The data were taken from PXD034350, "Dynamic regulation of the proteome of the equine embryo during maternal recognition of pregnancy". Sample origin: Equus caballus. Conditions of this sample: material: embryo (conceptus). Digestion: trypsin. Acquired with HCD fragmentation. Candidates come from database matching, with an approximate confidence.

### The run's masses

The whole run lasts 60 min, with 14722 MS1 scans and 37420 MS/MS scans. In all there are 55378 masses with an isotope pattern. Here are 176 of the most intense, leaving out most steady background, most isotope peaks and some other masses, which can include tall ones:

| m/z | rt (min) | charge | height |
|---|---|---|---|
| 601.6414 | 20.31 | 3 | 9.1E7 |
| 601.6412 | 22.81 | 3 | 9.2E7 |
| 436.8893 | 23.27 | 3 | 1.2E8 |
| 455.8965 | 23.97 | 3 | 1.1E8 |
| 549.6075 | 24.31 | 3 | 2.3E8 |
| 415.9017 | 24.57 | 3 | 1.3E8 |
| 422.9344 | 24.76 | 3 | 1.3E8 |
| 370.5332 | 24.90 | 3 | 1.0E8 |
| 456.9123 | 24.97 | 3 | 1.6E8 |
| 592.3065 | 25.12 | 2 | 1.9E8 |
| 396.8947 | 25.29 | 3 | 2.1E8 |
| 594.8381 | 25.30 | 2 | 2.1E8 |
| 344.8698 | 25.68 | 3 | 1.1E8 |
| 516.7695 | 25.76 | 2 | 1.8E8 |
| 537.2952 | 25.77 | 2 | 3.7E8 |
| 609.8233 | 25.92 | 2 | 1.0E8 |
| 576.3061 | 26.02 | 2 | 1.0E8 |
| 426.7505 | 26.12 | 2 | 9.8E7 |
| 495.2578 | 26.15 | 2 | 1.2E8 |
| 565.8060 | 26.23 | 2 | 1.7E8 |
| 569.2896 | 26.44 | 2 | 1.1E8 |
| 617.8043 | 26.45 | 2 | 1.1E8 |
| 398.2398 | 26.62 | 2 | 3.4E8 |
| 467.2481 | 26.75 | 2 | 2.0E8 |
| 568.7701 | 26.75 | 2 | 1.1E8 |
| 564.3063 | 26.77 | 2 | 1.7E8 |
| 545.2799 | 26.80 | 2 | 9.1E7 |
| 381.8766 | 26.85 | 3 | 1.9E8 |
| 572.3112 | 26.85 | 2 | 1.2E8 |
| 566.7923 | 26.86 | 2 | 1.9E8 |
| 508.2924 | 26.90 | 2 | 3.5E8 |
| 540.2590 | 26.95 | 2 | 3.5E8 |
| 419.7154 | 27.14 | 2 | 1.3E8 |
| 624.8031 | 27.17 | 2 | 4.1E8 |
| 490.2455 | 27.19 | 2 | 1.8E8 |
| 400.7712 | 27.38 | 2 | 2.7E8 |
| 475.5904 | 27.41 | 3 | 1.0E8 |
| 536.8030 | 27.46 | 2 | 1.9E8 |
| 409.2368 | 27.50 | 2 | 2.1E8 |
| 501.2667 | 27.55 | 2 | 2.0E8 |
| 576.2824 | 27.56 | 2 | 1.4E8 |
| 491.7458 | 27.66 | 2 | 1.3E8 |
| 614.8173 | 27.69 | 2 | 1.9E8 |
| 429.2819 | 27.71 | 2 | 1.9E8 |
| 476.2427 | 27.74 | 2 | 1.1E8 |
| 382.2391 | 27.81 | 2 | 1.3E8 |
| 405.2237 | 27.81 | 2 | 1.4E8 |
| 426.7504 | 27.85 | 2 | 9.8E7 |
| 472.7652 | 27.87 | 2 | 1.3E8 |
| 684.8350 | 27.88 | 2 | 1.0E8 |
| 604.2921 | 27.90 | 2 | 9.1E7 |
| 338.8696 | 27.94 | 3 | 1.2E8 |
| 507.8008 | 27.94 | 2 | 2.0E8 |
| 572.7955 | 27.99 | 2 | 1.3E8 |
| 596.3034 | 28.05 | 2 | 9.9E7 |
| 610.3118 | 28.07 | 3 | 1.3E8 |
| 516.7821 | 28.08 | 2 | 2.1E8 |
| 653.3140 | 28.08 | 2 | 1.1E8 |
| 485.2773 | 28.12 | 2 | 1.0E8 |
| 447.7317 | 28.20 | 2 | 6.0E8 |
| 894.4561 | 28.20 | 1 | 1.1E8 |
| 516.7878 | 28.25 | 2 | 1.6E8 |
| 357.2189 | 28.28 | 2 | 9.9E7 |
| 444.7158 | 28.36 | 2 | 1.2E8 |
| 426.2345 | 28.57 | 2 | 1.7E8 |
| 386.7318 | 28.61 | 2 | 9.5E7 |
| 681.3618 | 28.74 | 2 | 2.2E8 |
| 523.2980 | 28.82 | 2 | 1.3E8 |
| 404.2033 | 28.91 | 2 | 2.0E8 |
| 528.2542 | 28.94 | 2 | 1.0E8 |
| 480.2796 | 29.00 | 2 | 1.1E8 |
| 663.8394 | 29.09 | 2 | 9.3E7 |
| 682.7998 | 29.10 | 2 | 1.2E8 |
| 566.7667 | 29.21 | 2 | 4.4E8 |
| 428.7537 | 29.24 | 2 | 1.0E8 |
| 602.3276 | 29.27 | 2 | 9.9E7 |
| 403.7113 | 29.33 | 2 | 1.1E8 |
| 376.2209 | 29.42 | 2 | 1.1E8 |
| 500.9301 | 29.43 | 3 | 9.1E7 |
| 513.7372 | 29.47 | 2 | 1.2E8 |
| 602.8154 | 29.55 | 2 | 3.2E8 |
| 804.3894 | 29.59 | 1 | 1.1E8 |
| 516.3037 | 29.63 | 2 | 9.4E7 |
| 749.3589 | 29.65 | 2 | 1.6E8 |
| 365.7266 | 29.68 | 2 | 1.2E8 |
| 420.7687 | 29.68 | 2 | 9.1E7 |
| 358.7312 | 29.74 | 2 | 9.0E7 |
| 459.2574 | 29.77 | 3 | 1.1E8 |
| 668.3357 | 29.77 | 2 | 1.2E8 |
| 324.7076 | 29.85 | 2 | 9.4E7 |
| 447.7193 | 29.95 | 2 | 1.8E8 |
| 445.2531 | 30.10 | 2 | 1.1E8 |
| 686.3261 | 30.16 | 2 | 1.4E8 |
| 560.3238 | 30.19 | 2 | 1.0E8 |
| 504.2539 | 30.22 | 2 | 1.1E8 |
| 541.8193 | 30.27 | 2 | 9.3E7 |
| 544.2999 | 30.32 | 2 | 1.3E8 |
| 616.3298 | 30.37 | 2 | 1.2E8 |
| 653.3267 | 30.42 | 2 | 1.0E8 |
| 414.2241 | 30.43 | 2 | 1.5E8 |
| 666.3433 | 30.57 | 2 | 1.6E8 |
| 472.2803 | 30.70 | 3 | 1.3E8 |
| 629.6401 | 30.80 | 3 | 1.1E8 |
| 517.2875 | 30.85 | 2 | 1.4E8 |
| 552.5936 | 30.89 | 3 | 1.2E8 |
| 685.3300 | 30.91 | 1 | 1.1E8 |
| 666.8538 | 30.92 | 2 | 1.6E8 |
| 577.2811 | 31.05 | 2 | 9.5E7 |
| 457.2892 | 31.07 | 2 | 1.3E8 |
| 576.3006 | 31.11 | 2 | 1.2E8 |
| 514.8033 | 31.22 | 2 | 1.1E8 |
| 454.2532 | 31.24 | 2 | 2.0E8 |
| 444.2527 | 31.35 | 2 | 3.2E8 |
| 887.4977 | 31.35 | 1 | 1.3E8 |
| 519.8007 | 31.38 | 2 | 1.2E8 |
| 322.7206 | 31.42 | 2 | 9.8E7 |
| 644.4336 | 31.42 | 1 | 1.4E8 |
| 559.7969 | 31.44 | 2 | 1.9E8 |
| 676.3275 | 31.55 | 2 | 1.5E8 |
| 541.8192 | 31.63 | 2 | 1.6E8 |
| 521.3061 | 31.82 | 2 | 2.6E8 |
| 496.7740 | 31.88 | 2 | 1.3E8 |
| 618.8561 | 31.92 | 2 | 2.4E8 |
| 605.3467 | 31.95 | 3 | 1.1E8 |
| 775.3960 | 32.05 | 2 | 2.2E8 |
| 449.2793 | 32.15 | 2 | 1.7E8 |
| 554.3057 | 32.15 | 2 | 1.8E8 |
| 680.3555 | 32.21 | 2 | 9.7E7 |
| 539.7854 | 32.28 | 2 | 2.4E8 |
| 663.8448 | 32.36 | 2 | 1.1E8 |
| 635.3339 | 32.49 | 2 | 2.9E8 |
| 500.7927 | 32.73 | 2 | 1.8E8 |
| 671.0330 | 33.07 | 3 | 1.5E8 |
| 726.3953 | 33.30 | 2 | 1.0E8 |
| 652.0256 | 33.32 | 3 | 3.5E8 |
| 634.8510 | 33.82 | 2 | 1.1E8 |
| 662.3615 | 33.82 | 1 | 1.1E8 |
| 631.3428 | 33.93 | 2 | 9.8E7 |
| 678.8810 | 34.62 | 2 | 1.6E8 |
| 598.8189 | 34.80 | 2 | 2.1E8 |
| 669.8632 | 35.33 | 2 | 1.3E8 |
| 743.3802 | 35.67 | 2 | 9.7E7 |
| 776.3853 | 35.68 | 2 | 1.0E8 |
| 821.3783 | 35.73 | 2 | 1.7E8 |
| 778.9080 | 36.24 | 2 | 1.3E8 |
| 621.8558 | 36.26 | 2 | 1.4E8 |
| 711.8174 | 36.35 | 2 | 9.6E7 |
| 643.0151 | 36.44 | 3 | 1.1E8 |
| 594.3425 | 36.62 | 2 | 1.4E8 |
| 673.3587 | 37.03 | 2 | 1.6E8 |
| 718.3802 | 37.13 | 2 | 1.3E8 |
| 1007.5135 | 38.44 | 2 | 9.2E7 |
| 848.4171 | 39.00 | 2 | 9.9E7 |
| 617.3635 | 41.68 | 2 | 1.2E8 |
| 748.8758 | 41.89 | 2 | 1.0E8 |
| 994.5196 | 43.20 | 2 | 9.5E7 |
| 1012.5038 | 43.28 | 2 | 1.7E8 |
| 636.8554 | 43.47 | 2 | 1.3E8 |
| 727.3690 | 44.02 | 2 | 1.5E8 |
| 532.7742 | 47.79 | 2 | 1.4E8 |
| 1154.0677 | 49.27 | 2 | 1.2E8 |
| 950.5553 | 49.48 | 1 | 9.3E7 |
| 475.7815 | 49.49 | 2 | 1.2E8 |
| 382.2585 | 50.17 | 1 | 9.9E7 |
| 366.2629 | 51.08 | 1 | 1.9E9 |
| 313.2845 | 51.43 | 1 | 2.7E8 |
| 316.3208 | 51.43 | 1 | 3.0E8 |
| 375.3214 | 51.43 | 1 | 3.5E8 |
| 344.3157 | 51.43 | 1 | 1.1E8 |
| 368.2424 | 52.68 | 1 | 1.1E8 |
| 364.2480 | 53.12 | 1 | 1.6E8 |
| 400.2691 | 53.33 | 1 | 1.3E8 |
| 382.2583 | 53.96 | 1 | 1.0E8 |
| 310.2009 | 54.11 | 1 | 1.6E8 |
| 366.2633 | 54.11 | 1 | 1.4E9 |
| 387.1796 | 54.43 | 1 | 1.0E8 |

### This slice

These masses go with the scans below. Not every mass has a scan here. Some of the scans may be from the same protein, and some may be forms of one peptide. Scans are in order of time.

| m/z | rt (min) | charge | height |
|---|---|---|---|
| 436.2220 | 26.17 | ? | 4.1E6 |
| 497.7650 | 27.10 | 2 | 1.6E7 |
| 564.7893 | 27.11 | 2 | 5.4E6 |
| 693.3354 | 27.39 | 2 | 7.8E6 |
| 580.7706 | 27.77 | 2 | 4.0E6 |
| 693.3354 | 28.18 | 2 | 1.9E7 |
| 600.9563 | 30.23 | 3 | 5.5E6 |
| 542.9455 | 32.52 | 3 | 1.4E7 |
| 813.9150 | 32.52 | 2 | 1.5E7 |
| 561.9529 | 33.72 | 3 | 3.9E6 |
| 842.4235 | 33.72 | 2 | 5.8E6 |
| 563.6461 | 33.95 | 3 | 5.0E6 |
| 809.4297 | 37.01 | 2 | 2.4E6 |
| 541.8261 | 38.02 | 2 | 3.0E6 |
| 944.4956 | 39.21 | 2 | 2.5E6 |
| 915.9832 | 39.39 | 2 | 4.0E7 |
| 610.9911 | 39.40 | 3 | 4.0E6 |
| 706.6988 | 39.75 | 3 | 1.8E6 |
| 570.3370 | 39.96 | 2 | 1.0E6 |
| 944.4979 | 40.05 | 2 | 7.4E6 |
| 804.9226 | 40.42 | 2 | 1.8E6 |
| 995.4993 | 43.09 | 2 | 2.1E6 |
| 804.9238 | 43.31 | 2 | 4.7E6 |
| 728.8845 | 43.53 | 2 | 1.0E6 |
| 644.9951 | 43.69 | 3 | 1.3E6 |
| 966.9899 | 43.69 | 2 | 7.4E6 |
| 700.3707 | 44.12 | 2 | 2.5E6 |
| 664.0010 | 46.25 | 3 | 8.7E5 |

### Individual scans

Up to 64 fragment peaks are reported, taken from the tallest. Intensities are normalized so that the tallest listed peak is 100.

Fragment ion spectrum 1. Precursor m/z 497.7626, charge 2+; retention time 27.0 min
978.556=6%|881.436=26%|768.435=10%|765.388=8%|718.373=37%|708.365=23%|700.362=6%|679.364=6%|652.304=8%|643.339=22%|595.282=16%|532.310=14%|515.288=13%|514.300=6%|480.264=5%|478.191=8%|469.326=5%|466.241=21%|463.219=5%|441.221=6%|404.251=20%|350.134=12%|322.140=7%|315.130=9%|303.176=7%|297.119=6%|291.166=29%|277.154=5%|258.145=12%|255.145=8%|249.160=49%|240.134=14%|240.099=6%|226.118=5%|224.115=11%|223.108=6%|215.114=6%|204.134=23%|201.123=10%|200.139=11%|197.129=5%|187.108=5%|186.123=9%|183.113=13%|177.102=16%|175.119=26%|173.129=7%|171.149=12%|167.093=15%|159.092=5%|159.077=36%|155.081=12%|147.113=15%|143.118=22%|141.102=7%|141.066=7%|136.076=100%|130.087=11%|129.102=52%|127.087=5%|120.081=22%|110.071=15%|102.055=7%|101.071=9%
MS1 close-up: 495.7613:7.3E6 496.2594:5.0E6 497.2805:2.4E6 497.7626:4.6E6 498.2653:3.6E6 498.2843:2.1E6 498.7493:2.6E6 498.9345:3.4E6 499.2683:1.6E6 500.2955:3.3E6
Peptide candidates:
* LYE[Carbamidomethyl]QLSGK (probable, 90%)
Protein: Phosphatidylethanolamine-binding protein 1 (PEBP1, A0A9L0SR42)
What each peak is: 101.07 -> imm Q | 129.10 -> y1-H2O | 130.09 -> y1-NH3 | 136.08 -> imm Y | 147.11 -> y1 | 173.13 -> int. LS-CO | 183.11 -> int. LS-H2O | 186.12 -> y2-H2O | 187.11 -> y2-NH3 | 201.12 -> int. LS | 204.13 -> y2 | 249.16 -> a2 | 258.15 -> y5-NH3^2 | 277.15 -> b2 | 291.17 -> y3 | 297.12 -> int. E[Carbamidomethyl]Q-H2O | 315.13 -> int. E[Carbamidomethyl]Q | 322.14 -> int. YE[Carbamidomethyl]-CO | 350.13 -> int. YE[Carbamidomethyl] | 404.25 -> y4 | 441.22 -> y7^2 | 463.22 -> b3 | 478.19 -> int. YE[Carbamidomethyl]Q | 514.30 -> y5-H2O | 532.31 -> y5 | 700.36 -> y6-H2O | 718.37 -> y6 | 881.44 -> y7

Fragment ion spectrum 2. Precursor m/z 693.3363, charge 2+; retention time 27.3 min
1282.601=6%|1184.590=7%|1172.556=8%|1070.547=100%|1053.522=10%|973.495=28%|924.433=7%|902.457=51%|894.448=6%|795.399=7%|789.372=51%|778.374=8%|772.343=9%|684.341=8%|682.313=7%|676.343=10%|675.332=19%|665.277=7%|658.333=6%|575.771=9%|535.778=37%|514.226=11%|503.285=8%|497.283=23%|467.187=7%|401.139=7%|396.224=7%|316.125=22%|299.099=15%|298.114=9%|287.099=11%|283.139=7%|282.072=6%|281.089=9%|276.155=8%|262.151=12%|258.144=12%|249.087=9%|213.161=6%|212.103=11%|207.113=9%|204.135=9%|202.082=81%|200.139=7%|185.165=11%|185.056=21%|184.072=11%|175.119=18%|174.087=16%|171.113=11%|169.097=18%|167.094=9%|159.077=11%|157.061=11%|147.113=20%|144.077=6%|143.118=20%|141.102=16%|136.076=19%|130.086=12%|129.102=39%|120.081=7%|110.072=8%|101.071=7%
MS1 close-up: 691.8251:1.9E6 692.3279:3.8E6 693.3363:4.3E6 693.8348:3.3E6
Peptide candidates:
* NSNPALND[Carbamidomethyl]NLEK (probable, 90%)
Protein: Chloride intracellular channel protein 1 (CLIC1, F6ZHQ5)
What each peak is: 129.10 -> y1-H2O | 130.09 -> y1-NH3 | 141.10 -> int. PA-CO | 147.11 -> y1 | 169.10 -> int. PA | 174.09 -> a2 | 184.07 -> b2-H2O | 185.06 -> b2-NH3 | 202.08 -> b2 | 212.10 -> int. NP | 258.14 -> y2-H2O | 276.16 -> y2 | 283.14 -> int. NPA | 287.10 -> int. ND[Carbamidomethyl] | 298.11 -> b3-H2O | 299.10 -> b3-NH3 | 316.13 -> b3 | 396.22 -> int. NPAL | 401.14 -> int. ND[Carbamidomethyl]N | 467.19 -> b5-NH3 | 503.29 -> y4 | 514.23 -> int. LND[Carbamidomethyl]N | 535.78 -> y9^2 | 675.33 -> y5 | 682.31 -> int. PALND[Carbamidomethyl]N | 772.34 -> y6-NH3 | 789.37 -> y6 | 902.46 -> y7 | 973.50 -> y8 | 1053.52 -> y9-NH3 | 1070.55 -> y9 | 1184.59 -> y10

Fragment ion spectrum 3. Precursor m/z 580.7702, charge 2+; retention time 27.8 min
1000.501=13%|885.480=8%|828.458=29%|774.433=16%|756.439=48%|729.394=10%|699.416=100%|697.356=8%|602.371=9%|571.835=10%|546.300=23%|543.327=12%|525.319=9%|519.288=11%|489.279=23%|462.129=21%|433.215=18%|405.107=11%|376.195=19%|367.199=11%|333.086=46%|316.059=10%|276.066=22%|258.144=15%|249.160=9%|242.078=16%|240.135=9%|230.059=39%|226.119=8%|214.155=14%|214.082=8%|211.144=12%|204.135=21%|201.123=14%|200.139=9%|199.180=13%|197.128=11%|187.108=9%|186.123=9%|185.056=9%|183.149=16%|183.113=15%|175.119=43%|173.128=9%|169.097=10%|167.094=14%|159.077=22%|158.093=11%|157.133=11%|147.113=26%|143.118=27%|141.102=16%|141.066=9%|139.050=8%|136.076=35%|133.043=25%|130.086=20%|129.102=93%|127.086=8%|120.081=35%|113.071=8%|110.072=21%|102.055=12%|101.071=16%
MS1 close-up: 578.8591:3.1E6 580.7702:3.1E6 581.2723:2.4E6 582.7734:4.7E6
Peptide candidates:
* C[Carbamidomethyl]D[Carbamidomethyl]EPILSNR (likely, 65%)
* something unlisted (unlikely, 35%)
Protein: Phosphatidylethanolamine-binding protein 1 (PEBP1, A0A9L0SR42), if the peptide is right
What each peak is: 102.06 -> imm E | 133.04 -> a1 | 158.09 -> y1-NH3 | 175.12 -> y1 | 333.09 -> b2 | 376.20 -> y3 | 462.13 -> b3 | 489.28 -> y4 | 699.42 -> y6 | 828.46 -> y7 | 1000.50 -> y8

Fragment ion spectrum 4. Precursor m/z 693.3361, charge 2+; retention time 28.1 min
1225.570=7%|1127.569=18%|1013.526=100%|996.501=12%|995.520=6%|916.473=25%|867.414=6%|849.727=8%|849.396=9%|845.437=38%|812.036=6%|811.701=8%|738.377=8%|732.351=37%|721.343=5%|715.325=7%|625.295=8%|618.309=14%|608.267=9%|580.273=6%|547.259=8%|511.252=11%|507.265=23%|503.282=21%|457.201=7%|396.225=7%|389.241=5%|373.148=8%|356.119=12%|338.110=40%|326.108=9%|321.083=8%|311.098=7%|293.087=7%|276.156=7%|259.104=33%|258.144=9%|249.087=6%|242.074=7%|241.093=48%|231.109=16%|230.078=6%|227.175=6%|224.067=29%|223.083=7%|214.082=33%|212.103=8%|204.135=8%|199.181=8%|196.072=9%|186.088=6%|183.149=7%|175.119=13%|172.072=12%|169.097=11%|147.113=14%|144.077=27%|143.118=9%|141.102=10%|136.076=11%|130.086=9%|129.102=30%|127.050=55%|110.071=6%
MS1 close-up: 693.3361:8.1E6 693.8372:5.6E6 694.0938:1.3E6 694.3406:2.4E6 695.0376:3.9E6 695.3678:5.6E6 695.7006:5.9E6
The same precursor as scan 2. A modification may sit on another residue here, which would move the fragments between the two sites. Shared peaks include that scan's y1, y2 and y4.
Peptide candidates:
* [Carbamidomethyl]-NSNPALNDNLEK (probable, 85%)
* something unlisted (unlikely, 15%)
Protein: Chloride intracellular channel protein 1 (CLIC1, F6ZHQ5)
What each peak is: 129.10 -> y1-H2O | 130.09 -> y1-NH3 | 141.10 -> int. PA-CO | 144.08 -> a1 | 147.11 -> y1 | 169.10 -> int. PA | 172.07 -> b1 | 212.10 -> int. NP | 230.08 -> int. ND | 231.11 -> a2 | 241.09 -> b2-H2O | 242.07 -> b2-NH3 | 258.14 -> y2-H2O | 259.10 -> b2 | 276.16 -> y2 | 356.12 -> b3-NH3 | 373.15 -> b3 | 389.24 -> y3 | 396.23 -> int. NPAL | 457.20 -> int. LNDN | 503.28 -> y4 | 507.27 -> y9^2 | 511.25 -> int. PALND | 618.31 -> y5 | 625.30 -> int. PALNDN | 715.33 -> y6-NH3 | 732.35 -> y6 | 845.44 -> y7 | 916.47 -> y8 | 995.52 -> y9-H2O | 996.50 -> y9-NH3 | 1013.53 -> y9 | 1127.57 -> y10

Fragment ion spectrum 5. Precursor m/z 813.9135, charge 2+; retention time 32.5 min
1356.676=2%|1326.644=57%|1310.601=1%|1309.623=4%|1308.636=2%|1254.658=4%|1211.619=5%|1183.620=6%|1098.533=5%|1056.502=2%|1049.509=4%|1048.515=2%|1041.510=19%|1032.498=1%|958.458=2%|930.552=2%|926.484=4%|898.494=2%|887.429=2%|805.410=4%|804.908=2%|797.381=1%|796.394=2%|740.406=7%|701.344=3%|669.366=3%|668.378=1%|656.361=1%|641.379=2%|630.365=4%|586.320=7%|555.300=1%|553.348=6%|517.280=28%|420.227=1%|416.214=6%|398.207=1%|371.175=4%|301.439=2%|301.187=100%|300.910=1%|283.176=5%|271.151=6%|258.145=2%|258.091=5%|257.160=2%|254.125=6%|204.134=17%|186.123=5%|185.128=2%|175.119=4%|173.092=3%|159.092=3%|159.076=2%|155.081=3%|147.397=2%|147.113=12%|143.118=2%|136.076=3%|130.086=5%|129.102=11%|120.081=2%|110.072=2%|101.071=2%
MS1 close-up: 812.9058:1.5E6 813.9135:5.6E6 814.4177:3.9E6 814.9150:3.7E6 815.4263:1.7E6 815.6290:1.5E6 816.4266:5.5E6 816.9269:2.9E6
Peptide candidates:
* NRPTSIAWDGLDPGK (confident, 99%)
Protein: Phosphatidylethanolamine-binding protein 1 (PEBP1, A0A9L0SR42)
What each peak is: 129.10 -> y1-H2O | 130.09 -> y1-NH3 | 147.11 -> y1 | 155.08 -> int. PG | 159.09 -> imm W | 185.13 -> int. IA | 186.12 -> y2-H2O | 204.13 -> y2 | 254.13 -> b2-NH3 | 271.15 -> b2 | 283.18 -> y3-H2O | 301.19 -> y3 | 398.21 -> y4-H2O | 416.21 -> y4 | 586.32 -> y6 | 669.37 -> b6 | 701.34 -> y7 | 740.41 -> b7 | 804.91 -> prec-H2O^2 | 887.43 -> y8 | 898.49 -> a8 | 926.48 -> b8 | 958.46 -> y9 | 1041.51 -> b9 | 1098.53 -> b10 | 1183.62 -> a11 | 1211.62 -> b11 | 1308.64 -> b12-H2O | 1309.62 -> b12-NH3 | 1326.64 -> b12 | 1356.68 -> y13

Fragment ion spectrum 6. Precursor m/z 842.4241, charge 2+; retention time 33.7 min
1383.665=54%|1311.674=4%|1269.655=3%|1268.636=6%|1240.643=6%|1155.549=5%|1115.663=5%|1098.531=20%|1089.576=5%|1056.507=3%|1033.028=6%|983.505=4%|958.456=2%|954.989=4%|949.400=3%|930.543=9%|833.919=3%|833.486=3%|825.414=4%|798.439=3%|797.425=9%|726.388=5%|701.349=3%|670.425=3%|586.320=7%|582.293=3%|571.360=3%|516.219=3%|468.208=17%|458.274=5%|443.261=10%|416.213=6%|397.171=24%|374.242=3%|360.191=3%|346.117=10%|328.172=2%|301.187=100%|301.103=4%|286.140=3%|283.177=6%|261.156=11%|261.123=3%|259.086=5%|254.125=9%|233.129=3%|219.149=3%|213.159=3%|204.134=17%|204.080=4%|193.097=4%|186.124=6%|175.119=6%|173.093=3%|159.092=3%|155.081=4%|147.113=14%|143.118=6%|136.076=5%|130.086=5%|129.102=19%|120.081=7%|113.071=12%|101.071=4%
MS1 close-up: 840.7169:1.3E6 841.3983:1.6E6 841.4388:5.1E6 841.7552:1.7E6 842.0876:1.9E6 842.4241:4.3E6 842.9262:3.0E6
Against scan 5, this peptide measures about 57.02 Da heavier. Shared peaks include scan 5's y1, y2, y3, y4, y6, y7 and y9. Moved by the same mass: scan 5's b2 to 328.17, b6 to 726.39, b7 to 797.43, b8 to 983.51, b9 to 1098.53.
Peptide candidates:
* [Carbamidomethyl]-NRPTSIAWDGLDPGK (likely, 65%)
* something unlisted (unlikely, 35%)
Protein: Phosphatidylethanolamine-binding protein 1 (PEBP1, A0A9L0SR42), if the peptide is right
What each peak is: 129.10 -> y1-H2O | 130.09 -> y1-NH3 | 147.11 -> y1 | 155.08 -> int. PG | 159.09 -> imm W | 186.12 -> y2-H2O | 204.13 -> y2 | 283.18 -> y3-H2O | 286.14 -> int. PTS | 301.19 -> y3 | 328.17 -> b2 | 416.21 -> y4 | 586.32 -> y6 | 701.35 -> y7 | 726.39 -> b6 | 797.43 -> b7 | 833.92 -> prec-NH3^2 | 958.46 -> y9 | 983.51 -> b8 | 1098.53 -> b9 | 1155.55 -> b10 | 1240.64 -> a11 | 1268.64 -> b11 | 1383.67 -> b12

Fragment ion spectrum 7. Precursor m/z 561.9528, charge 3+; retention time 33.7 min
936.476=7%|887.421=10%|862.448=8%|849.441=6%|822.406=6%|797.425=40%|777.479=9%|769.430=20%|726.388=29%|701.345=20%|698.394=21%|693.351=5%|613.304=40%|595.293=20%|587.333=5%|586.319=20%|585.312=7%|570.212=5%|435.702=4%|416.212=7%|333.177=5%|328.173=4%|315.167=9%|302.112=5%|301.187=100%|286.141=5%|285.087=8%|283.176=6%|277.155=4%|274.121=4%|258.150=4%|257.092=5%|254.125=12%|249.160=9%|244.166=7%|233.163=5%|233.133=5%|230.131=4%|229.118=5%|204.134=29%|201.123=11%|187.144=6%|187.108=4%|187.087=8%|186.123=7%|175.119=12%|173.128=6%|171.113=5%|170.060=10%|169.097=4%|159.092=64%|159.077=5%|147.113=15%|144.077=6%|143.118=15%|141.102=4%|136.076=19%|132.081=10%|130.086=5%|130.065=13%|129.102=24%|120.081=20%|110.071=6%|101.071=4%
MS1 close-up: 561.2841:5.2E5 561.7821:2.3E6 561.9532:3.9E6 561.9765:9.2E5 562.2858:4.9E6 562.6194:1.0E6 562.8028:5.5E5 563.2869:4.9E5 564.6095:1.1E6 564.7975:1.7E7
Compared with scan 5, the neutral mass is about 57.02 Da heavier. The peaks in common include scan 5's y1, y2, y3, y4, y6, y7 and y8. Shifted by that mass: that scan's b2 to 328.17, b6 to 726.39, b7 to 797.43.
Peptide candidates:
* [Carbamidomethyl]-NRPTSIAWDGLDPGK (likely, 70%)
* something unlisted (unlikely, 30%)
Protein: Phosphatidylethanolamine-binding protein 1 (PEBP1, A0A9L0SR42), if the peptide is right
What each peak is: 129.10 -> y1-H2O | 130.09 -> y1-NH3 | 143.12 -> int. GL-CO | 144.08 -> a1 | 147.11 -> y1 | 159.09 -> imm W | 171.11 -> int. GL | 173.13 -> int. SI-CO | 186.12 -> y2-H2O | 187.11 -> y2-NH3 | 201.12 -> int. SI | 204.13 -> y2 | 229.12 -> int. LD | 283.18 -> y3-H2O | 286.14 -> int. PTS | 301.19 -> y3 | 302.11 -> int. WD | 328.17 -> b2 | 416.21 -> y4 | 435.70 -> y8-NH3^2 | 585.31 -> a5 | 586.32 -> y6 | 595.29 -> b5-H2O | 613.30 -> b5 | 698.39 -> a6 | 701.35 -> y7 | 726.39 -> b6 | 769.43 -> a7 | 797.43 -> b7 | 887.42 -> y8

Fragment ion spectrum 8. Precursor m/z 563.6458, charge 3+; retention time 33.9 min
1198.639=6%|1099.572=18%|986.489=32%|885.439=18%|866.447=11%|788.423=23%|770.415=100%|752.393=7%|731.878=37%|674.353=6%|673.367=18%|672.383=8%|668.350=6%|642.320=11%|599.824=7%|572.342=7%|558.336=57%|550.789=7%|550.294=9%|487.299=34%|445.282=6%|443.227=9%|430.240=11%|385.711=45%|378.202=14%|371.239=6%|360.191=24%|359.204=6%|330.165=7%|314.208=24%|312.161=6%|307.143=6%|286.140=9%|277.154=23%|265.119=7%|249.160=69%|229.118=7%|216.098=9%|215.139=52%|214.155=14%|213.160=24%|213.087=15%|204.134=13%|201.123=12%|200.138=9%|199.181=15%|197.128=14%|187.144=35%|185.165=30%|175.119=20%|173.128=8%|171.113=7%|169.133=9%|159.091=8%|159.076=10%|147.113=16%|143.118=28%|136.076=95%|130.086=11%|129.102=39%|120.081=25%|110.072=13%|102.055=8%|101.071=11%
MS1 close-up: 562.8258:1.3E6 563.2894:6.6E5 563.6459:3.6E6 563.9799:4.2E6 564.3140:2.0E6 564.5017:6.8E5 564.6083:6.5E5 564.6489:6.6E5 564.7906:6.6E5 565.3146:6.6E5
Peptide candidates:
* LYTLVLTDPDAPSRK (confident, 99%)
Protein: Phosphatidylethanolamine-binding protein 1 (PEBP1, A0A9L0SR42)
What each peak is: 129.10 -> y1-H2O | 130.09 -> y1-NH3 | 136.08 -> imm Y | 147.11 -> y1 | 185.17 -> int. LV-CO | 187.14 -> int. TL-CO | 197.13 -> int. TL-H2O | 213.09 -> int. DP | 213.16 -> int. LV | 215.14 -> int. TL | 249.16 -> a2 | 265.12 -> int. YT | 277.15 -> b2 | 314.21 -> int. TLV | 330.17 -> int. LTD | 360.19 -> b3-H2O | 378.20 -> b3 | 385.71 -> y7^2 | 443.23 -> y8^2 | 487.30 -> y4 | 550.29 -> y10^2 | 558.34 -> y5 | 572.34 -> b5-H2O | 599.82 -> y11^2 | 673.37 -> y6 | 770.42 -> y7 | 788.42 -> y14^2 | 885.44 -> y8 | 986.49 -> y9 | 1099.57 -> y10 | 1198.64 -> y11

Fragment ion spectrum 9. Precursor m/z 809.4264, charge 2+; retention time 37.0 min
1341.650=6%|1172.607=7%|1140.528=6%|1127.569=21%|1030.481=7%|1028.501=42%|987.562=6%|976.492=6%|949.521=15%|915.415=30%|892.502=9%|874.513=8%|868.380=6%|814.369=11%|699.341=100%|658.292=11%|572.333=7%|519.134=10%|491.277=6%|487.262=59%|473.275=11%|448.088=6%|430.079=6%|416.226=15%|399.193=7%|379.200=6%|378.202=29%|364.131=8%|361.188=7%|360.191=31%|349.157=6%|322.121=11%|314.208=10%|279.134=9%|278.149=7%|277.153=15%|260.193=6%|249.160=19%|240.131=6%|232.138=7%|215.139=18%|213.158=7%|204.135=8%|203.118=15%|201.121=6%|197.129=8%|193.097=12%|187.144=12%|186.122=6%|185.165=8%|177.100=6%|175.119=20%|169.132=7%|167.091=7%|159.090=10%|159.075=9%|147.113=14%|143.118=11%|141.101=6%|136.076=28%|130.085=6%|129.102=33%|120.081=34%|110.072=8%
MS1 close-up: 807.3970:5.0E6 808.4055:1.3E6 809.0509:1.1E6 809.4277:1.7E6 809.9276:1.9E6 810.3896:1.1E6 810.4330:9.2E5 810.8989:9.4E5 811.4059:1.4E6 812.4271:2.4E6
Peptide candidates: no confident match

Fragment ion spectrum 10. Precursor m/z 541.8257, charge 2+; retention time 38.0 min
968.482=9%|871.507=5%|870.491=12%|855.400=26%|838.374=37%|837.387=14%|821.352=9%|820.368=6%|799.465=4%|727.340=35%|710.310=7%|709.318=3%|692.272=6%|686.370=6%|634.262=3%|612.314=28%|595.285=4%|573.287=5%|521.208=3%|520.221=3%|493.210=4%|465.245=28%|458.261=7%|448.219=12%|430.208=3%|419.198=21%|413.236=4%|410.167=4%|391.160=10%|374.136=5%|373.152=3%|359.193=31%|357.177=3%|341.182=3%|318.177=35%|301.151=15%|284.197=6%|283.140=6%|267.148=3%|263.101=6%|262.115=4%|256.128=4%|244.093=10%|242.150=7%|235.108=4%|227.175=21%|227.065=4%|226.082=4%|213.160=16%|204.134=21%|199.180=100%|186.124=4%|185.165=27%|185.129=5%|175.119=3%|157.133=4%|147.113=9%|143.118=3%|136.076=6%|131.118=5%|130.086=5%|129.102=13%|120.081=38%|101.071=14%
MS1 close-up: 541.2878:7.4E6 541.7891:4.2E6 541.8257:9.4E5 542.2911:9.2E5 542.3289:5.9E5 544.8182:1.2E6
Peptide candidates:
* VLALLDVPDK (confident, 99%)
Protein: Golgi-resident adenosine 3',5'-bisphosphate 3'-phosphatase (BPNT2, F7D872)
What each peak is: 129.10 -> y1-H2O | 130.09 -> y1-NH3 | 147.11 -> y1 | 185.17 -> a2 | 213.16 -> b2 | 284.20 -> b3 | 341.18 -> y3-H2O | 359.19 -> y3 | 458.26 -> y4 | 573.29 -> y5 | 686.37 -> y6 | 870.49 -> y8
Likely also present: LLQDFFNGK/2 at m/z 541.29, with 204.13 -> y2 | 227.18 -> b2 | 318.18 -> y3 | 465.25 -> y4 | 612.31 -> y5 | 727.34 -> y6 | 855.40 -> y7 | 968.48 -> y8

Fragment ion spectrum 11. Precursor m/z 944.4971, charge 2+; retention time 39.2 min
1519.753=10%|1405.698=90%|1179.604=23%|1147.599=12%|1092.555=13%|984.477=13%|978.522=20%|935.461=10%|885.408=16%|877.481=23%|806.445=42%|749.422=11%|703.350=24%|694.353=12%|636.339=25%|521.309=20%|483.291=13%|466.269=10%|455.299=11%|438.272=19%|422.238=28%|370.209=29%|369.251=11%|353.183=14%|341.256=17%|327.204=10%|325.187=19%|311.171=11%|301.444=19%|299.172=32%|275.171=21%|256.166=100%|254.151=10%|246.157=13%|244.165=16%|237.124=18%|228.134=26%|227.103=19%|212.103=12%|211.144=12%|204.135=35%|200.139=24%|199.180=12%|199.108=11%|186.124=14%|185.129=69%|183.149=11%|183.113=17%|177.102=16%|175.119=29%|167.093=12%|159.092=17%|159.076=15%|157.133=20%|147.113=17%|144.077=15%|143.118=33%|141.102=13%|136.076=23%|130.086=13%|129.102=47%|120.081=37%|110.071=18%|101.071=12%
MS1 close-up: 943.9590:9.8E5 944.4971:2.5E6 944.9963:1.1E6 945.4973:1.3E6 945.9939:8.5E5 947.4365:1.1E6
Peptide candidates: not identified

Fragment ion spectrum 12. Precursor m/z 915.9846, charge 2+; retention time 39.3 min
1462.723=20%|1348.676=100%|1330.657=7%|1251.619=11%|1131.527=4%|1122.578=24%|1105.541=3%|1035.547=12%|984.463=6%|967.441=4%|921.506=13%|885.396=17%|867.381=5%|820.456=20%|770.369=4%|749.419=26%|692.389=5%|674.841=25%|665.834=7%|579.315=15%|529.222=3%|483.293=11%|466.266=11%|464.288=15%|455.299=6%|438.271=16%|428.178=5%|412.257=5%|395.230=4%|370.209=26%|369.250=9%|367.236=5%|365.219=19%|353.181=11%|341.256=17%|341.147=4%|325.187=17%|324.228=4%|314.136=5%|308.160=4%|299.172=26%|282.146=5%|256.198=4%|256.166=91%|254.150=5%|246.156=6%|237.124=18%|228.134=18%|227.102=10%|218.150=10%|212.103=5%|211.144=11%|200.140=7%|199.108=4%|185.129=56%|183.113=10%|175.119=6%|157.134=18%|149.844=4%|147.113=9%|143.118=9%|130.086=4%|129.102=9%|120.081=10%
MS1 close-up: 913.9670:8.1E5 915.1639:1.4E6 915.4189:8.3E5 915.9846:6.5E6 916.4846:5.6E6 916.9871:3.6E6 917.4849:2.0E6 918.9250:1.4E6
Peptide candidates:
* LAALNPESNTAGLDVFAK (confident, 99%)
Protein: Chloride intracellular channel protein 1 (CLIC1, F6ZHQ5)
What each peak is: 120.08 -> imm F | 129.10 -> y1-H2O | 130.09 -> y1-NH3 | 147.11 -> y1 | 157.13 -> a2 | 185.13 -> b2 | 199.11 -> int. PE-CO | 200.14 -> y2-H2O | 212.10 -> int. NP | 218.15 -> y2 | 227.10 -> int. PE | 228.13 -> int. LN | 256.17 -> b3 | 299.17 -> int. ALN | 314.14 -> int. PES | 325.19 -> int. LNP | 341.15 -> int. NPE | 341.26 -> a4 | 365.22 -> y3 | 369.25 -> b4 | 370.21 -> int. AALN | 428.18 -> int. NPES | 455.30 -> a5 | 464.29 -> y4 | 466.27 -> b5-NH3 | 483.29 -> b5 | 529.22 -> int. PESNT | 579.32 -> y5 | 665.83 -> y13-H2O^2 | 674.84 -> y13^2 | 749.42 -> y7 | 820.46 -> y8 | 921.51 -> y9 | 1035.55 -> y10 | 1122.58 -> y11 | 1251.62 -> y12 | 1330.66 -> y13-H2O | 1348.68 -> y13 | 1462.72 -> y14

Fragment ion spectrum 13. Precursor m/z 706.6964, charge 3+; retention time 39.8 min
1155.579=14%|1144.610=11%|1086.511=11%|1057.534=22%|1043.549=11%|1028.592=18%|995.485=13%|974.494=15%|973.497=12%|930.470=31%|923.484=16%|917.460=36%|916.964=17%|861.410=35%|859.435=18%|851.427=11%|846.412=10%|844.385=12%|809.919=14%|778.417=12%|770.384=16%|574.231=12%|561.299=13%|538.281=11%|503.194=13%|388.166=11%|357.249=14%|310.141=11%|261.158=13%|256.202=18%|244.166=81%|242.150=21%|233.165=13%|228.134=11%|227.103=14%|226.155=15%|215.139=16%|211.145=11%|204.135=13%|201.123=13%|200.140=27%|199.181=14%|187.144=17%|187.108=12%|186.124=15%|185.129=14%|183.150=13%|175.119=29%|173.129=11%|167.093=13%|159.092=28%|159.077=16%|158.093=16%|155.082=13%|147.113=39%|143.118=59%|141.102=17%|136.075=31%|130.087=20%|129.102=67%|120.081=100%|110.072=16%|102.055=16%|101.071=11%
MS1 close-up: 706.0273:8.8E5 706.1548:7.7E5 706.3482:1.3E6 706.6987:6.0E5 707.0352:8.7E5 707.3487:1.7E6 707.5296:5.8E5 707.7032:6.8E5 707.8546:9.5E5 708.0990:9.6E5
Peptide candidates:
* [Carbamidomethyl]-KFLDGNELTLADC[Carbamidomethyl]NLLPK (unlikely, 20%)
* KFLD[Carbamidomethyl]GNELTLADC[Carbamidomethyl]NLLPK (unlikely, 10%)
* KFLDGNE[Carbamidomethyl]LTLADC[Carbamidomethyl]NLLPK (unlikely, 5%)
* something unlisted (likely, 65%)
Same sequence; the site is what is uncertain.
Protein: Chloride intracellular channel protein 1 (CLIC1, F6ZHQ5), if the peptide is right
What each peak is for the first candidate: 102.06 -> imm E | 120.08 -> imm F | 129.10 -> y1-H2O | 130.09 -> y1-NH3 | 147.11 -> y1 | 158.09 -> b2-H2O^2 | 186.12 -> b1 | 226.16 -> y2-H2O | 244.17 -> y2 | 357.25 -> y3 | 388.17 -> int. C[Carbamidomethyl]NL | 503.19 -> int. DC[Carbamidomethyl]NL | 538.28 -> b9^2 | 561.30 -> b4 | 844.39 -> b7-NH3 | 859.44 -> y7 | 861.41 -> b7 | 930.47 -> y8 | 974.49 -> b8 | 1043.55 -> y9 | 1057.53 -> b9-H2O | 1144.61 -> y10

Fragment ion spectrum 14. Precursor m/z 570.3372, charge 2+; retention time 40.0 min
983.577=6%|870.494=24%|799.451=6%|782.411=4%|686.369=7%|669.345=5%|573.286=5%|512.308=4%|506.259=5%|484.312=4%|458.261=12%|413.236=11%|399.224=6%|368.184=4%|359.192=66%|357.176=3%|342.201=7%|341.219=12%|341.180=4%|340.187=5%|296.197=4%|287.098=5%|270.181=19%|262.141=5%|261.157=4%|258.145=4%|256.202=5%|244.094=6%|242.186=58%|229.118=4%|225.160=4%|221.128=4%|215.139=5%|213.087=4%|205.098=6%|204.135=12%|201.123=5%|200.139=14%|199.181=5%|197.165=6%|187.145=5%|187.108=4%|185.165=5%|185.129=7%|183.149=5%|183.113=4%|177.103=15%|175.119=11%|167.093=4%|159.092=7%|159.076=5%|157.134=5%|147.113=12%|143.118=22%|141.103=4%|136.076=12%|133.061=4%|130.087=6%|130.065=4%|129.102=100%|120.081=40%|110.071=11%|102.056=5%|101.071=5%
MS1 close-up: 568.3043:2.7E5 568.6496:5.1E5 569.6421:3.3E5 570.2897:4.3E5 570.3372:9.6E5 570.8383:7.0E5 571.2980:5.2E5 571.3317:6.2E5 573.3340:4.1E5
Relative to scan 10, this peptide measures about 57.02 Da heavier. Recurring here: that scan's y1, y3, y4, y5, y6 and y8. Moved by the same mass: that scan's b2 to 270.18, b3 to 341.22.
Peptide candidates:
* [Carbamidomethyl]-VLALLDVPDK (probable, 85%)
* something unlisted (unlikely, 15%)
Protein: Golgi-resident adenosine 3',5'-bisphosphate 3'-phosphatase (BPNT2, F7D872)
What each peak is: 129.10 -> a1 | 130.09 -> y1-NH3 | 147.11 -> y1 | 157.13 -> int. LA-CO | 185.13 -> int. LA | 201.12 -> int. LD-CO | 213.09 -> int. PD | 229.12 -> int. LD | 242.19 -> a2 | 262.14 -> y2 | 270.18 -> b2 | 341.18 -> y3-H2O | 341.22 -> b3 | 342.20 -> int. LLD | 359.19 -> y3 | 413.24 -> int. ALLD | 458.26 -> y4 | 573.29 -> y5 | 669.35 -> y6-NH3 | 686.37 -> y6 | 799.45 -> y7 | 870.49 -> y8 | 983.58 -> y9

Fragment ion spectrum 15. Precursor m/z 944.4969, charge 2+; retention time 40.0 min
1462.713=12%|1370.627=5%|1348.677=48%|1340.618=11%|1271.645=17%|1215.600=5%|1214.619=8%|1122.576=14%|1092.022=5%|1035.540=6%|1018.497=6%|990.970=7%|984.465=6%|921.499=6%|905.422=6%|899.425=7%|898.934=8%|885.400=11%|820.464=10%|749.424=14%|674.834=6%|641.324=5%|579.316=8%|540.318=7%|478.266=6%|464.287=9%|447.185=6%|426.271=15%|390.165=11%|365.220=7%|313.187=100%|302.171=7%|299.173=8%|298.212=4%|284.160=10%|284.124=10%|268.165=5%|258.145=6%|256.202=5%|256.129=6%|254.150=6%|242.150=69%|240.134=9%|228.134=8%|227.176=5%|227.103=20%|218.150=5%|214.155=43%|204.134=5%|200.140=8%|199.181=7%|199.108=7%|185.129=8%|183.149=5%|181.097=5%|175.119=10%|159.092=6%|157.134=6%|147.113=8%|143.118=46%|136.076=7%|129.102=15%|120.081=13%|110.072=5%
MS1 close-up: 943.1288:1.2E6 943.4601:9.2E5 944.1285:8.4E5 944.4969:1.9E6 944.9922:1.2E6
Relative to scan 12, this peptide measures about 57.02 Da heavier. Shared peaks include that scan's y7, y8, y9, y10, y11, y13, y13^2 and y14. Moved by the same mass: that scan's b2 to 242.15, b3 to 313.19, b4 to 426.27, b5 to 540.32.
Peptide candidates:
* [Carbamidomethyl]-LAALNPESNTAGLDVFAK (likely, 70%)
* something unlisted (unlikely, 30%)
Protein: Chloride intracellular channel protein 1 (CLIC1, F6ZHQ5), if the peptide is right
What each peak is: 120.08 -> imm F | 129.10 -> y1-H2O | 143.12 -> a1 | 147.11 -> y1 | 157.13 -> int. AL-CO | 185.13 -> int. AL | 199.11 -> int. PE-CO | 200.14 -> y2-H2O | 214.16 -> a2 | 218.15 -> y2 | 227.10 -> int. PE | 228.13 -> int. LN | 242.15 -> b2 | 299.17 -> int. ALN | 313.19 -> b3 | 365.22 -> y3 | 426.27 -> b4 | 464.29 -> y4 | 540.32 -> b5 | 579.32 -> y5 | 674.83 -> y13^2 | 749.42 -> y7 | 820.46 -> y8 | 921.50 -> y9 | 1035.54 -> y10 | 1122.58 -> y11 | 1348.68 -> y13 | 1462.71 -> y14

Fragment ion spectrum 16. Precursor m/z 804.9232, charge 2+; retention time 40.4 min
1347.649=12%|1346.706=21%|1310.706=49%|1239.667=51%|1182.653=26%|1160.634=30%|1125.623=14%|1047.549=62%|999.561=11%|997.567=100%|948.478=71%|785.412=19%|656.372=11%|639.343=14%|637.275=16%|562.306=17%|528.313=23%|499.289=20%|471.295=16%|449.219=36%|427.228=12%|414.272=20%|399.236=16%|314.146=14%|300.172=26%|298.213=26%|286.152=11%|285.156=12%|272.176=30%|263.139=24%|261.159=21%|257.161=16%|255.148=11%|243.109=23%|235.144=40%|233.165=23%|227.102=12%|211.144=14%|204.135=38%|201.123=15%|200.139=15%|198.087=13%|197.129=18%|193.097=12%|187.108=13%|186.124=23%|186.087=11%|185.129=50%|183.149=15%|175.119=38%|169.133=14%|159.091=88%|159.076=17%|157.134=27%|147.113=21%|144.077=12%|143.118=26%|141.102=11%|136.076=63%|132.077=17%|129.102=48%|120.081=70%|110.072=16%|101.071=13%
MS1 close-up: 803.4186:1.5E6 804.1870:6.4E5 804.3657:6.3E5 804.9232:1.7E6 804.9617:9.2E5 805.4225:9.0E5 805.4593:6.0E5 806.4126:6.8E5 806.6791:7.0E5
Peptide candidates: not identified

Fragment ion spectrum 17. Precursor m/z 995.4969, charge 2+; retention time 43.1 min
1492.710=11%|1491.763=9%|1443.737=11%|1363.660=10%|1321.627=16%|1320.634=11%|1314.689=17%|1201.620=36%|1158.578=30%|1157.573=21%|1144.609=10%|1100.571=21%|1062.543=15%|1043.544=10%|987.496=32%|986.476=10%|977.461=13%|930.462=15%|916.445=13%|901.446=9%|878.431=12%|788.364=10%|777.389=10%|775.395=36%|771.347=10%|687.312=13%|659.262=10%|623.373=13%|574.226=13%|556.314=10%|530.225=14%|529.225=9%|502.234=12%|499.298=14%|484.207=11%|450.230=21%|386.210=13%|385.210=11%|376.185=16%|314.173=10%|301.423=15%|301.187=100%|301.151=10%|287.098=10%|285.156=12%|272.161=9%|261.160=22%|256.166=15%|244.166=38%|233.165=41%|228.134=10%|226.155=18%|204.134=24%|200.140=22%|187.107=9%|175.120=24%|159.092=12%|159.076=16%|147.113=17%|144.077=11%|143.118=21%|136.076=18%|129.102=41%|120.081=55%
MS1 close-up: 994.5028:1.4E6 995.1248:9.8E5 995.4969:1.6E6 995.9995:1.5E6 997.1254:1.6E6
Peptide candidates:
* FLDGNELTLAD[Carbamidomethyl]C[Carbamidomethyl]NLLPK (likely, 65%)
* something unlisted (unlikely, 35%)
Protein: Chloride intracellular channel protein 1 (CLIC1, F6ZHQ5), if the peptide is right
What each peak is: 120.08 -> imm F | 129.10 -> y1-H2O | 147.11 -> y1 | 226.16 -> y2-H2O | 233.17 -> a2 | 244.17 -> y2 | 261.16 -> b2 | 287.10 -> int. DGN | 376.19 -> b3 | 530.23 -> b5-NH3 | 659.26 -> b6-NH3 | 916.45 -> y7 | 986.48 -> b9-NH3 | 987.50 -> y8 | 1100.57 -> y9 | 1201.62 -> y10 | 1314.69 -> y11 | 1443.74 -> y12

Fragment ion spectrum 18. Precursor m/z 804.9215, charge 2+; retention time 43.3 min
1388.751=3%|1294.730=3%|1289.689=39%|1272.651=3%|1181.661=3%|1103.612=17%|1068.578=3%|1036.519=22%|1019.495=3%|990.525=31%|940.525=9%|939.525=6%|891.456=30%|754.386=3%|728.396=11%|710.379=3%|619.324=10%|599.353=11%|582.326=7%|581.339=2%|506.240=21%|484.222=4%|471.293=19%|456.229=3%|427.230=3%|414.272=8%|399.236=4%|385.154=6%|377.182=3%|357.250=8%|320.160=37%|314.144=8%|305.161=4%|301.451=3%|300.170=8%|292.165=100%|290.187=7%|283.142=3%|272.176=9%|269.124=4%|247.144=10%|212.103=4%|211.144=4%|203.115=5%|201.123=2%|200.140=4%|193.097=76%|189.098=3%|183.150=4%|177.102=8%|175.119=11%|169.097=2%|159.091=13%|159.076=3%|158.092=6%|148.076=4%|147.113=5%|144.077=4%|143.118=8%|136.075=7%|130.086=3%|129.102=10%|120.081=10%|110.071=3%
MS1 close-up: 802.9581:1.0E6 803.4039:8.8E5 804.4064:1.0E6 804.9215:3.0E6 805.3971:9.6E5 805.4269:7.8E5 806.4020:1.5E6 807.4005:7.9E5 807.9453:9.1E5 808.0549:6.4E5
Peptide candidates:
* [Carbamidomethyl]-YVWLVYEQGGPLK (likely, 80%)
* something unlisted (unlikely, 20%)
Protein: Phosphatidylethanolamine-binding protein 1 (PEBP1, A0A9L0SR42), if the peptide is right
What each peak is: 129.10 -> y1-H2O | 130.09 -> y1-NH3 | 136.08 -> imm Y | 147.11 -> y1 | 159.09 -> imm W | 183.15 -> int. PL-CO | 193.10 -> a1 | 211.14 -> int. PL | 212.10 -> int. GGP | 272.18 -> int. WL-CO | 292.17 -> a2 | 300.17 -> int. WL | 320.16 -> b2 | 357.25 -> y3 | 399.24 -> int. VWL | 414.27 -> y4 | 471.29 -> y5 | 506.24 -> b3 | 582.33 -> y6-NH3 | 599.35 -> y6 | 619.32 -> b4 | 710.38 -> y7-H2O | 728.40 -> y7 | 891.46 -> y8 | 990.53 -> y9 | 1103.61 -> y10 | 1272.65 -> y11-NH3 | 1289.69 -> y11 | 1388.75 -> y12

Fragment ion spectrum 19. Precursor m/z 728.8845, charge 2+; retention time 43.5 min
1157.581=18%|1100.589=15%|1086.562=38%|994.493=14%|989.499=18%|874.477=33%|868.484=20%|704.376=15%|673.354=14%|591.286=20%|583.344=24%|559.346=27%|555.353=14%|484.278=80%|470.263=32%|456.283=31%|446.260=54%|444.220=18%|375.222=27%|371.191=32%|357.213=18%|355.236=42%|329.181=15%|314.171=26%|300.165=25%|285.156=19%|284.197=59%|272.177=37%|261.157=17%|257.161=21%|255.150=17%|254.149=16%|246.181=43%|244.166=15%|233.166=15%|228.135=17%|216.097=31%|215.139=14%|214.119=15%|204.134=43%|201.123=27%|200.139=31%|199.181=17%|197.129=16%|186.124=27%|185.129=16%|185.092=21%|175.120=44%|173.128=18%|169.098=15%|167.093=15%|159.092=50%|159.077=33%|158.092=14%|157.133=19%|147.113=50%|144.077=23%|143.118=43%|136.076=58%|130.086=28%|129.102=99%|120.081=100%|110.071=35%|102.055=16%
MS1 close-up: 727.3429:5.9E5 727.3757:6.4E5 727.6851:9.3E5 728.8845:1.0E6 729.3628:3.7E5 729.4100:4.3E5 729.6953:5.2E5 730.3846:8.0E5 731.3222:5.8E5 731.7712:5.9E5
Peptide candidates:
* WLAPDGLIFPD[Carbamidomethyl]R (likely, 75%)
* something unlisted (unlikely, 25%)
Protein: type I protein arginine methyltransferase (PRMT1, A0A9L0RKB3), if the peptide is right
What each peak is: 120.08 -> imm F | 158.09 -> y1-NH3 | 159.09 -> imm W | 175.12 -> y1 | 272.18 -> a2 | 284.20 -> int. GLI | 300.17 -> b2 | 444.22 -> y3 | 591.29 -> y4 | 704.38 -> y5 | 874.48 -> y7 | 989.50 -> y8 | 1086.56 -> y9 | 1157.58 -> y10

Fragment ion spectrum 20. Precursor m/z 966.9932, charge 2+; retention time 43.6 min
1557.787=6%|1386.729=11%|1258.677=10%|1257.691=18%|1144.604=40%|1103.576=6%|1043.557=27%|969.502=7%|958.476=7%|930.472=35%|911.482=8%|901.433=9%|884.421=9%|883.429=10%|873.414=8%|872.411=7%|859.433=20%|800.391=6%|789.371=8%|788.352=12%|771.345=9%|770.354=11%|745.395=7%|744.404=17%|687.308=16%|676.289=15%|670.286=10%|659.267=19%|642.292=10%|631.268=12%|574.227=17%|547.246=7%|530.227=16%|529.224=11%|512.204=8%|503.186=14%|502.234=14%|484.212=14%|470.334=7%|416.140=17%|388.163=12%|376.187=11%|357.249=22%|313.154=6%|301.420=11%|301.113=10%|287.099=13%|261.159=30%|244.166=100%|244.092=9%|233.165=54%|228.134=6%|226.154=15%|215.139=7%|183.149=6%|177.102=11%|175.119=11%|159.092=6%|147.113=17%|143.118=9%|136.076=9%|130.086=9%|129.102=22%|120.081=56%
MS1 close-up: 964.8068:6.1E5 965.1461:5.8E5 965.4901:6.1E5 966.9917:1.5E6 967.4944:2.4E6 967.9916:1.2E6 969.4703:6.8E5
Peptide candidates:
* FLDGNELTLADC[Carbamidomethyl]NLLPK (confident, 99%)
Protein: Chloride intracellular channel protein 1 (CLIC1, F6ZHQ5)
What each peak is: 120.08 -> imm F | 129.10 -> y1-H2O | 130.09 -> y1-NH3 | 147.11 -> y1 | 215.14 -> int. LT | 226.15 -> y2-H2O | 228.13 -> int. NL | 233.17 -> a2 | 244.09 -> int. NE | 244.17 -> y2 | 261.16 -> b2 | 287.10 -> int. DGN | 301.11 -> int. GNE | 357.25 -> y3 | 376.19 -> b3 | 388.16 -> int. C[Carbamidomethyl]NL | 416.14 -> int. DGNE | 470.33 -> y4 | 530.23 -> b5-NH3 | 547.25 -> b5 | 659.27 -> b6-NH3 | 676.29 -> b6 | 744.40 -> y6 | 789.37 -> b7 | 859.43 -> y7 | 872.41 -> b8-H2O | 930.47 -> y8 | 958.48 -> prec-NH3^2 | 1043.56 -> y9 | 1144.60 -> y10 | 1257.69 -> y11 | 1386.73 -> y12 | 1557.79 -> y14

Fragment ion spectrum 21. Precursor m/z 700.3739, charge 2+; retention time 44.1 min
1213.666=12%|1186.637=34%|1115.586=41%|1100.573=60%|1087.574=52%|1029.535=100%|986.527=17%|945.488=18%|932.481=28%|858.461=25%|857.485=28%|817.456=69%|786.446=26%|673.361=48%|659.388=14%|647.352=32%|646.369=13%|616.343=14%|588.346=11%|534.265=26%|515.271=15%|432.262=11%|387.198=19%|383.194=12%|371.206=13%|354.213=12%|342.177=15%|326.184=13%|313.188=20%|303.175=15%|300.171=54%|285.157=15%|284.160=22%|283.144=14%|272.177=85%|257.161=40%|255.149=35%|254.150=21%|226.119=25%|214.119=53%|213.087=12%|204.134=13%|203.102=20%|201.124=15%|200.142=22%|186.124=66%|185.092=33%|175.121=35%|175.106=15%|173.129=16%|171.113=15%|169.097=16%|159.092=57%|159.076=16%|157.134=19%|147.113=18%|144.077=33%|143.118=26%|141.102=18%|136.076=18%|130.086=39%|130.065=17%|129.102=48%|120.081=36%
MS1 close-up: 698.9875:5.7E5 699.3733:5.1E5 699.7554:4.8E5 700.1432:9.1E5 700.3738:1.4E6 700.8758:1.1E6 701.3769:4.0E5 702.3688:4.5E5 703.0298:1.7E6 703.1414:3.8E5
Peptide candidates:
* WLAPDGLIFPDR (confident, 99%)
Protein: type I protein arginine methyltransferase (PRMT1, A0A9L0RKB3)
What each peak is: 120.08 -> imm F | 159.09 -> imm W | 175.12 -> y1 | 272.18 -> a2 | 300.17 -> b2 | 371.21 -> b3 | 383.19 -> int. PDGL | 387.20 -> y3 | 515.27 -> y9^2 | 534.27 -> y4 | 647.35 -> y5 | 817.46 -> y7 | 932.48 -> y8 | 1029.54 -> y9 | 1100.57 -> y10 | 1213.67 -> y11

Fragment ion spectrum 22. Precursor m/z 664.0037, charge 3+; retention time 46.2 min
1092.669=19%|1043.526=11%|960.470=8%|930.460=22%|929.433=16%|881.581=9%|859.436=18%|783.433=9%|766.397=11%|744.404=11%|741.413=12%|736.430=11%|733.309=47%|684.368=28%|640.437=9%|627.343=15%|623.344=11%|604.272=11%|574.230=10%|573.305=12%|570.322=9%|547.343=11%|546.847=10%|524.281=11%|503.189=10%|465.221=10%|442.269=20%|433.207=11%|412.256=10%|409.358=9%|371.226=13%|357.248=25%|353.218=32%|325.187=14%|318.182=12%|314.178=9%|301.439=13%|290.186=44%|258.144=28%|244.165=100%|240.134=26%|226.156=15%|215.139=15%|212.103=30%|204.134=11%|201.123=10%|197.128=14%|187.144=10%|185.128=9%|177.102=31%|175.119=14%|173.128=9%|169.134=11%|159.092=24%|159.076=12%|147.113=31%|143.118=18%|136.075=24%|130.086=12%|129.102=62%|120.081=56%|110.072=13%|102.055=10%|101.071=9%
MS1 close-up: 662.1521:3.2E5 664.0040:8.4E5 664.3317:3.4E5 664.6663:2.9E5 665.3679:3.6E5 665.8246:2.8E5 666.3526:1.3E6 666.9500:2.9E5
Against scan 20, the neutral mass is about 57.02 Da heavier. Recurring here: scan 20's y1, y2, y3, y6, y7 and y8. Moved by the same mass: that scan's b2 to 318.18, b3 to 433.21, b5 to 604.27, b6 to 733.31.
Peptide candidates:
* [Carbamidomethyl]-FLDGNELTLADC[Carbamidomethyl]NLLPK (likely, 70%)
* something unlisted (unlikely, 30%)
Protein: Chloride intracellular channel protein 1 (CLIC1, F6ZHQ5), if the peptide is right
What each peak is: 102.06 -> imm E | 120.08 -> imm F | 129.10 -> y1-H2O | 130.09 -> y1-NH3 | 147.11 -> y1 | 177.10 -> a1 | 226.16 -> y2-H2O | 244.17 -> y2 | 290.19 -> a2 | 318.18 -> b2 | 357.25 -> y3 | 433.21 -> b3 | 503.19 -> int. DC[Carbamidomethyl]NL | 604.27 -> b5 | 733.31 -> b6 | 744.40 -> y6 | 859.44 -> y7 | 929.43 -> b8-H2O | 930.46 -> y8

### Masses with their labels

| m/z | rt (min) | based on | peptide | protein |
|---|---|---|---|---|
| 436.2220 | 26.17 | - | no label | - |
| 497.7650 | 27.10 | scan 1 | LYE[Carbamidomethyl]QLSGK | PEBP1 |
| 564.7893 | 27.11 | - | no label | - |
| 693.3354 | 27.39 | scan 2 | NSNPALND[Carbamidomethyl]NLEK | CLIC1 |
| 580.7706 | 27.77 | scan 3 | C[Carbamidomethyl]D[Carbamidomethyl]EPILSNR (uncertain) | PEBP1, if the peptide is right |
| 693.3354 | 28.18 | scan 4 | [Carbamidomethyl]-NSNPALNDNLEK | CLIC1 |
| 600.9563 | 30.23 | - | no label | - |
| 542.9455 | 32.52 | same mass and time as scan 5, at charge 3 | NRPTSIAWDGLDPGK | PEBP1 |
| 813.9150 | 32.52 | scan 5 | NRPTSIAWDGLDPGK | PEBP1 |
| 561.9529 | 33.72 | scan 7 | [Carbamidomethyl]-NRPTSIAWDGLDPGK (uncertain) | PEBP1, if the peptide is right |
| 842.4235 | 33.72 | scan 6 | [Carbamidomethyl]-NRPTSIAWDGLDPGK (uncertain) | PEBP1, if the peptide is right |
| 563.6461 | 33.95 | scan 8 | LYTLVLTDPDAPSRK | PEBP1 |
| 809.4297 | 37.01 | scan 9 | no label | - |
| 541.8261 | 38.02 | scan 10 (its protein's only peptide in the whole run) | VLALLDVPDK | BPNT2 (rests on one peptide) |
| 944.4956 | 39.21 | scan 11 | no label | - |
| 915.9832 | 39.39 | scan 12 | LAALNPESNTAGLDVFAK | CLIC1 |
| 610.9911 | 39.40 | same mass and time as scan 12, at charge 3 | LAALNPESNTAGLDVFAK | CLIC1 |
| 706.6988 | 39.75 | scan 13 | [Carbamidomethyl]-KFLDGNELTLADC[Carbamidomethyl]NLLPK (only a guess) | CLIC1, if the peptide is right |
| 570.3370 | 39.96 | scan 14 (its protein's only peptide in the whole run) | [Carbamidomethyl]-VLALLDVPDK | BPNT2 (rests on one peptide) |
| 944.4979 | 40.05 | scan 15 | [Carbamidomethyl]-LAALNPESNTAGLDVFAK (uncertain) | CLIC1, if the peptide is right |
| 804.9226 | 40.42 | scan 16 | no label | - |
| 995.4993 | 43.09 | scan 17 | FLDGNELTLAD[Carbamidomethyl]C[Carbamidomethyl]NLLPK (uncertain) | CLIC1, if the peptide is right |
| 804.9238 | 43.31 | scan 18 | [Carbamidomethyl]-YVWLVYEQGGPLK (uncertain) | PEBP1, if the peptide is right |
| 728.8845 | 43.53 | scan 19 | WLAPDGLIFPD[Carbamidomethyl]R (uncertain) | PRMT1, if the peptide is right |
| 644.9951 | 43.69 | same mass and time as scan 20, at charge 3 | FLDGNELTLADC[Carbamidomethyl]NLLPK | CLIC1 |
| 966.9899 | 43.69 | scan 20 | FLDGNELTLADC[Carbamidomethyl]NLLPK | CLIC1 |
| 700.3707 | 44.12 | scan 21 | WLAPDGLIFPDR | PRMT1 |
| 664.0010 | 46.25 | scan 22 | [Carbamidomethyl]-FLDGNELTLADC[Carbamidomethyl]NLLPK (uncertain) | CLIC1, if the peptide is right |

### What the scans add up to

- Scans 1, 5 and 8: 3 peptides of Phosphatidylethanolamine-binding protein 1 (PEBP1, A0A9L0SR42). These scans cover residues 67-96 and 199-206 of its 206 residues. Scans 3, 6, 7 and 18 may belong here too.
- Scans 2, 4, 12 and 20: 3 peptides of Chloride intracellular channel protein 1 (CLIC1, F6ZHQ5). These scans cover residues 96-113, 120-131 and 167-183 of its 253 residues. Scans 13, 15, 17 and 22 may belong here too.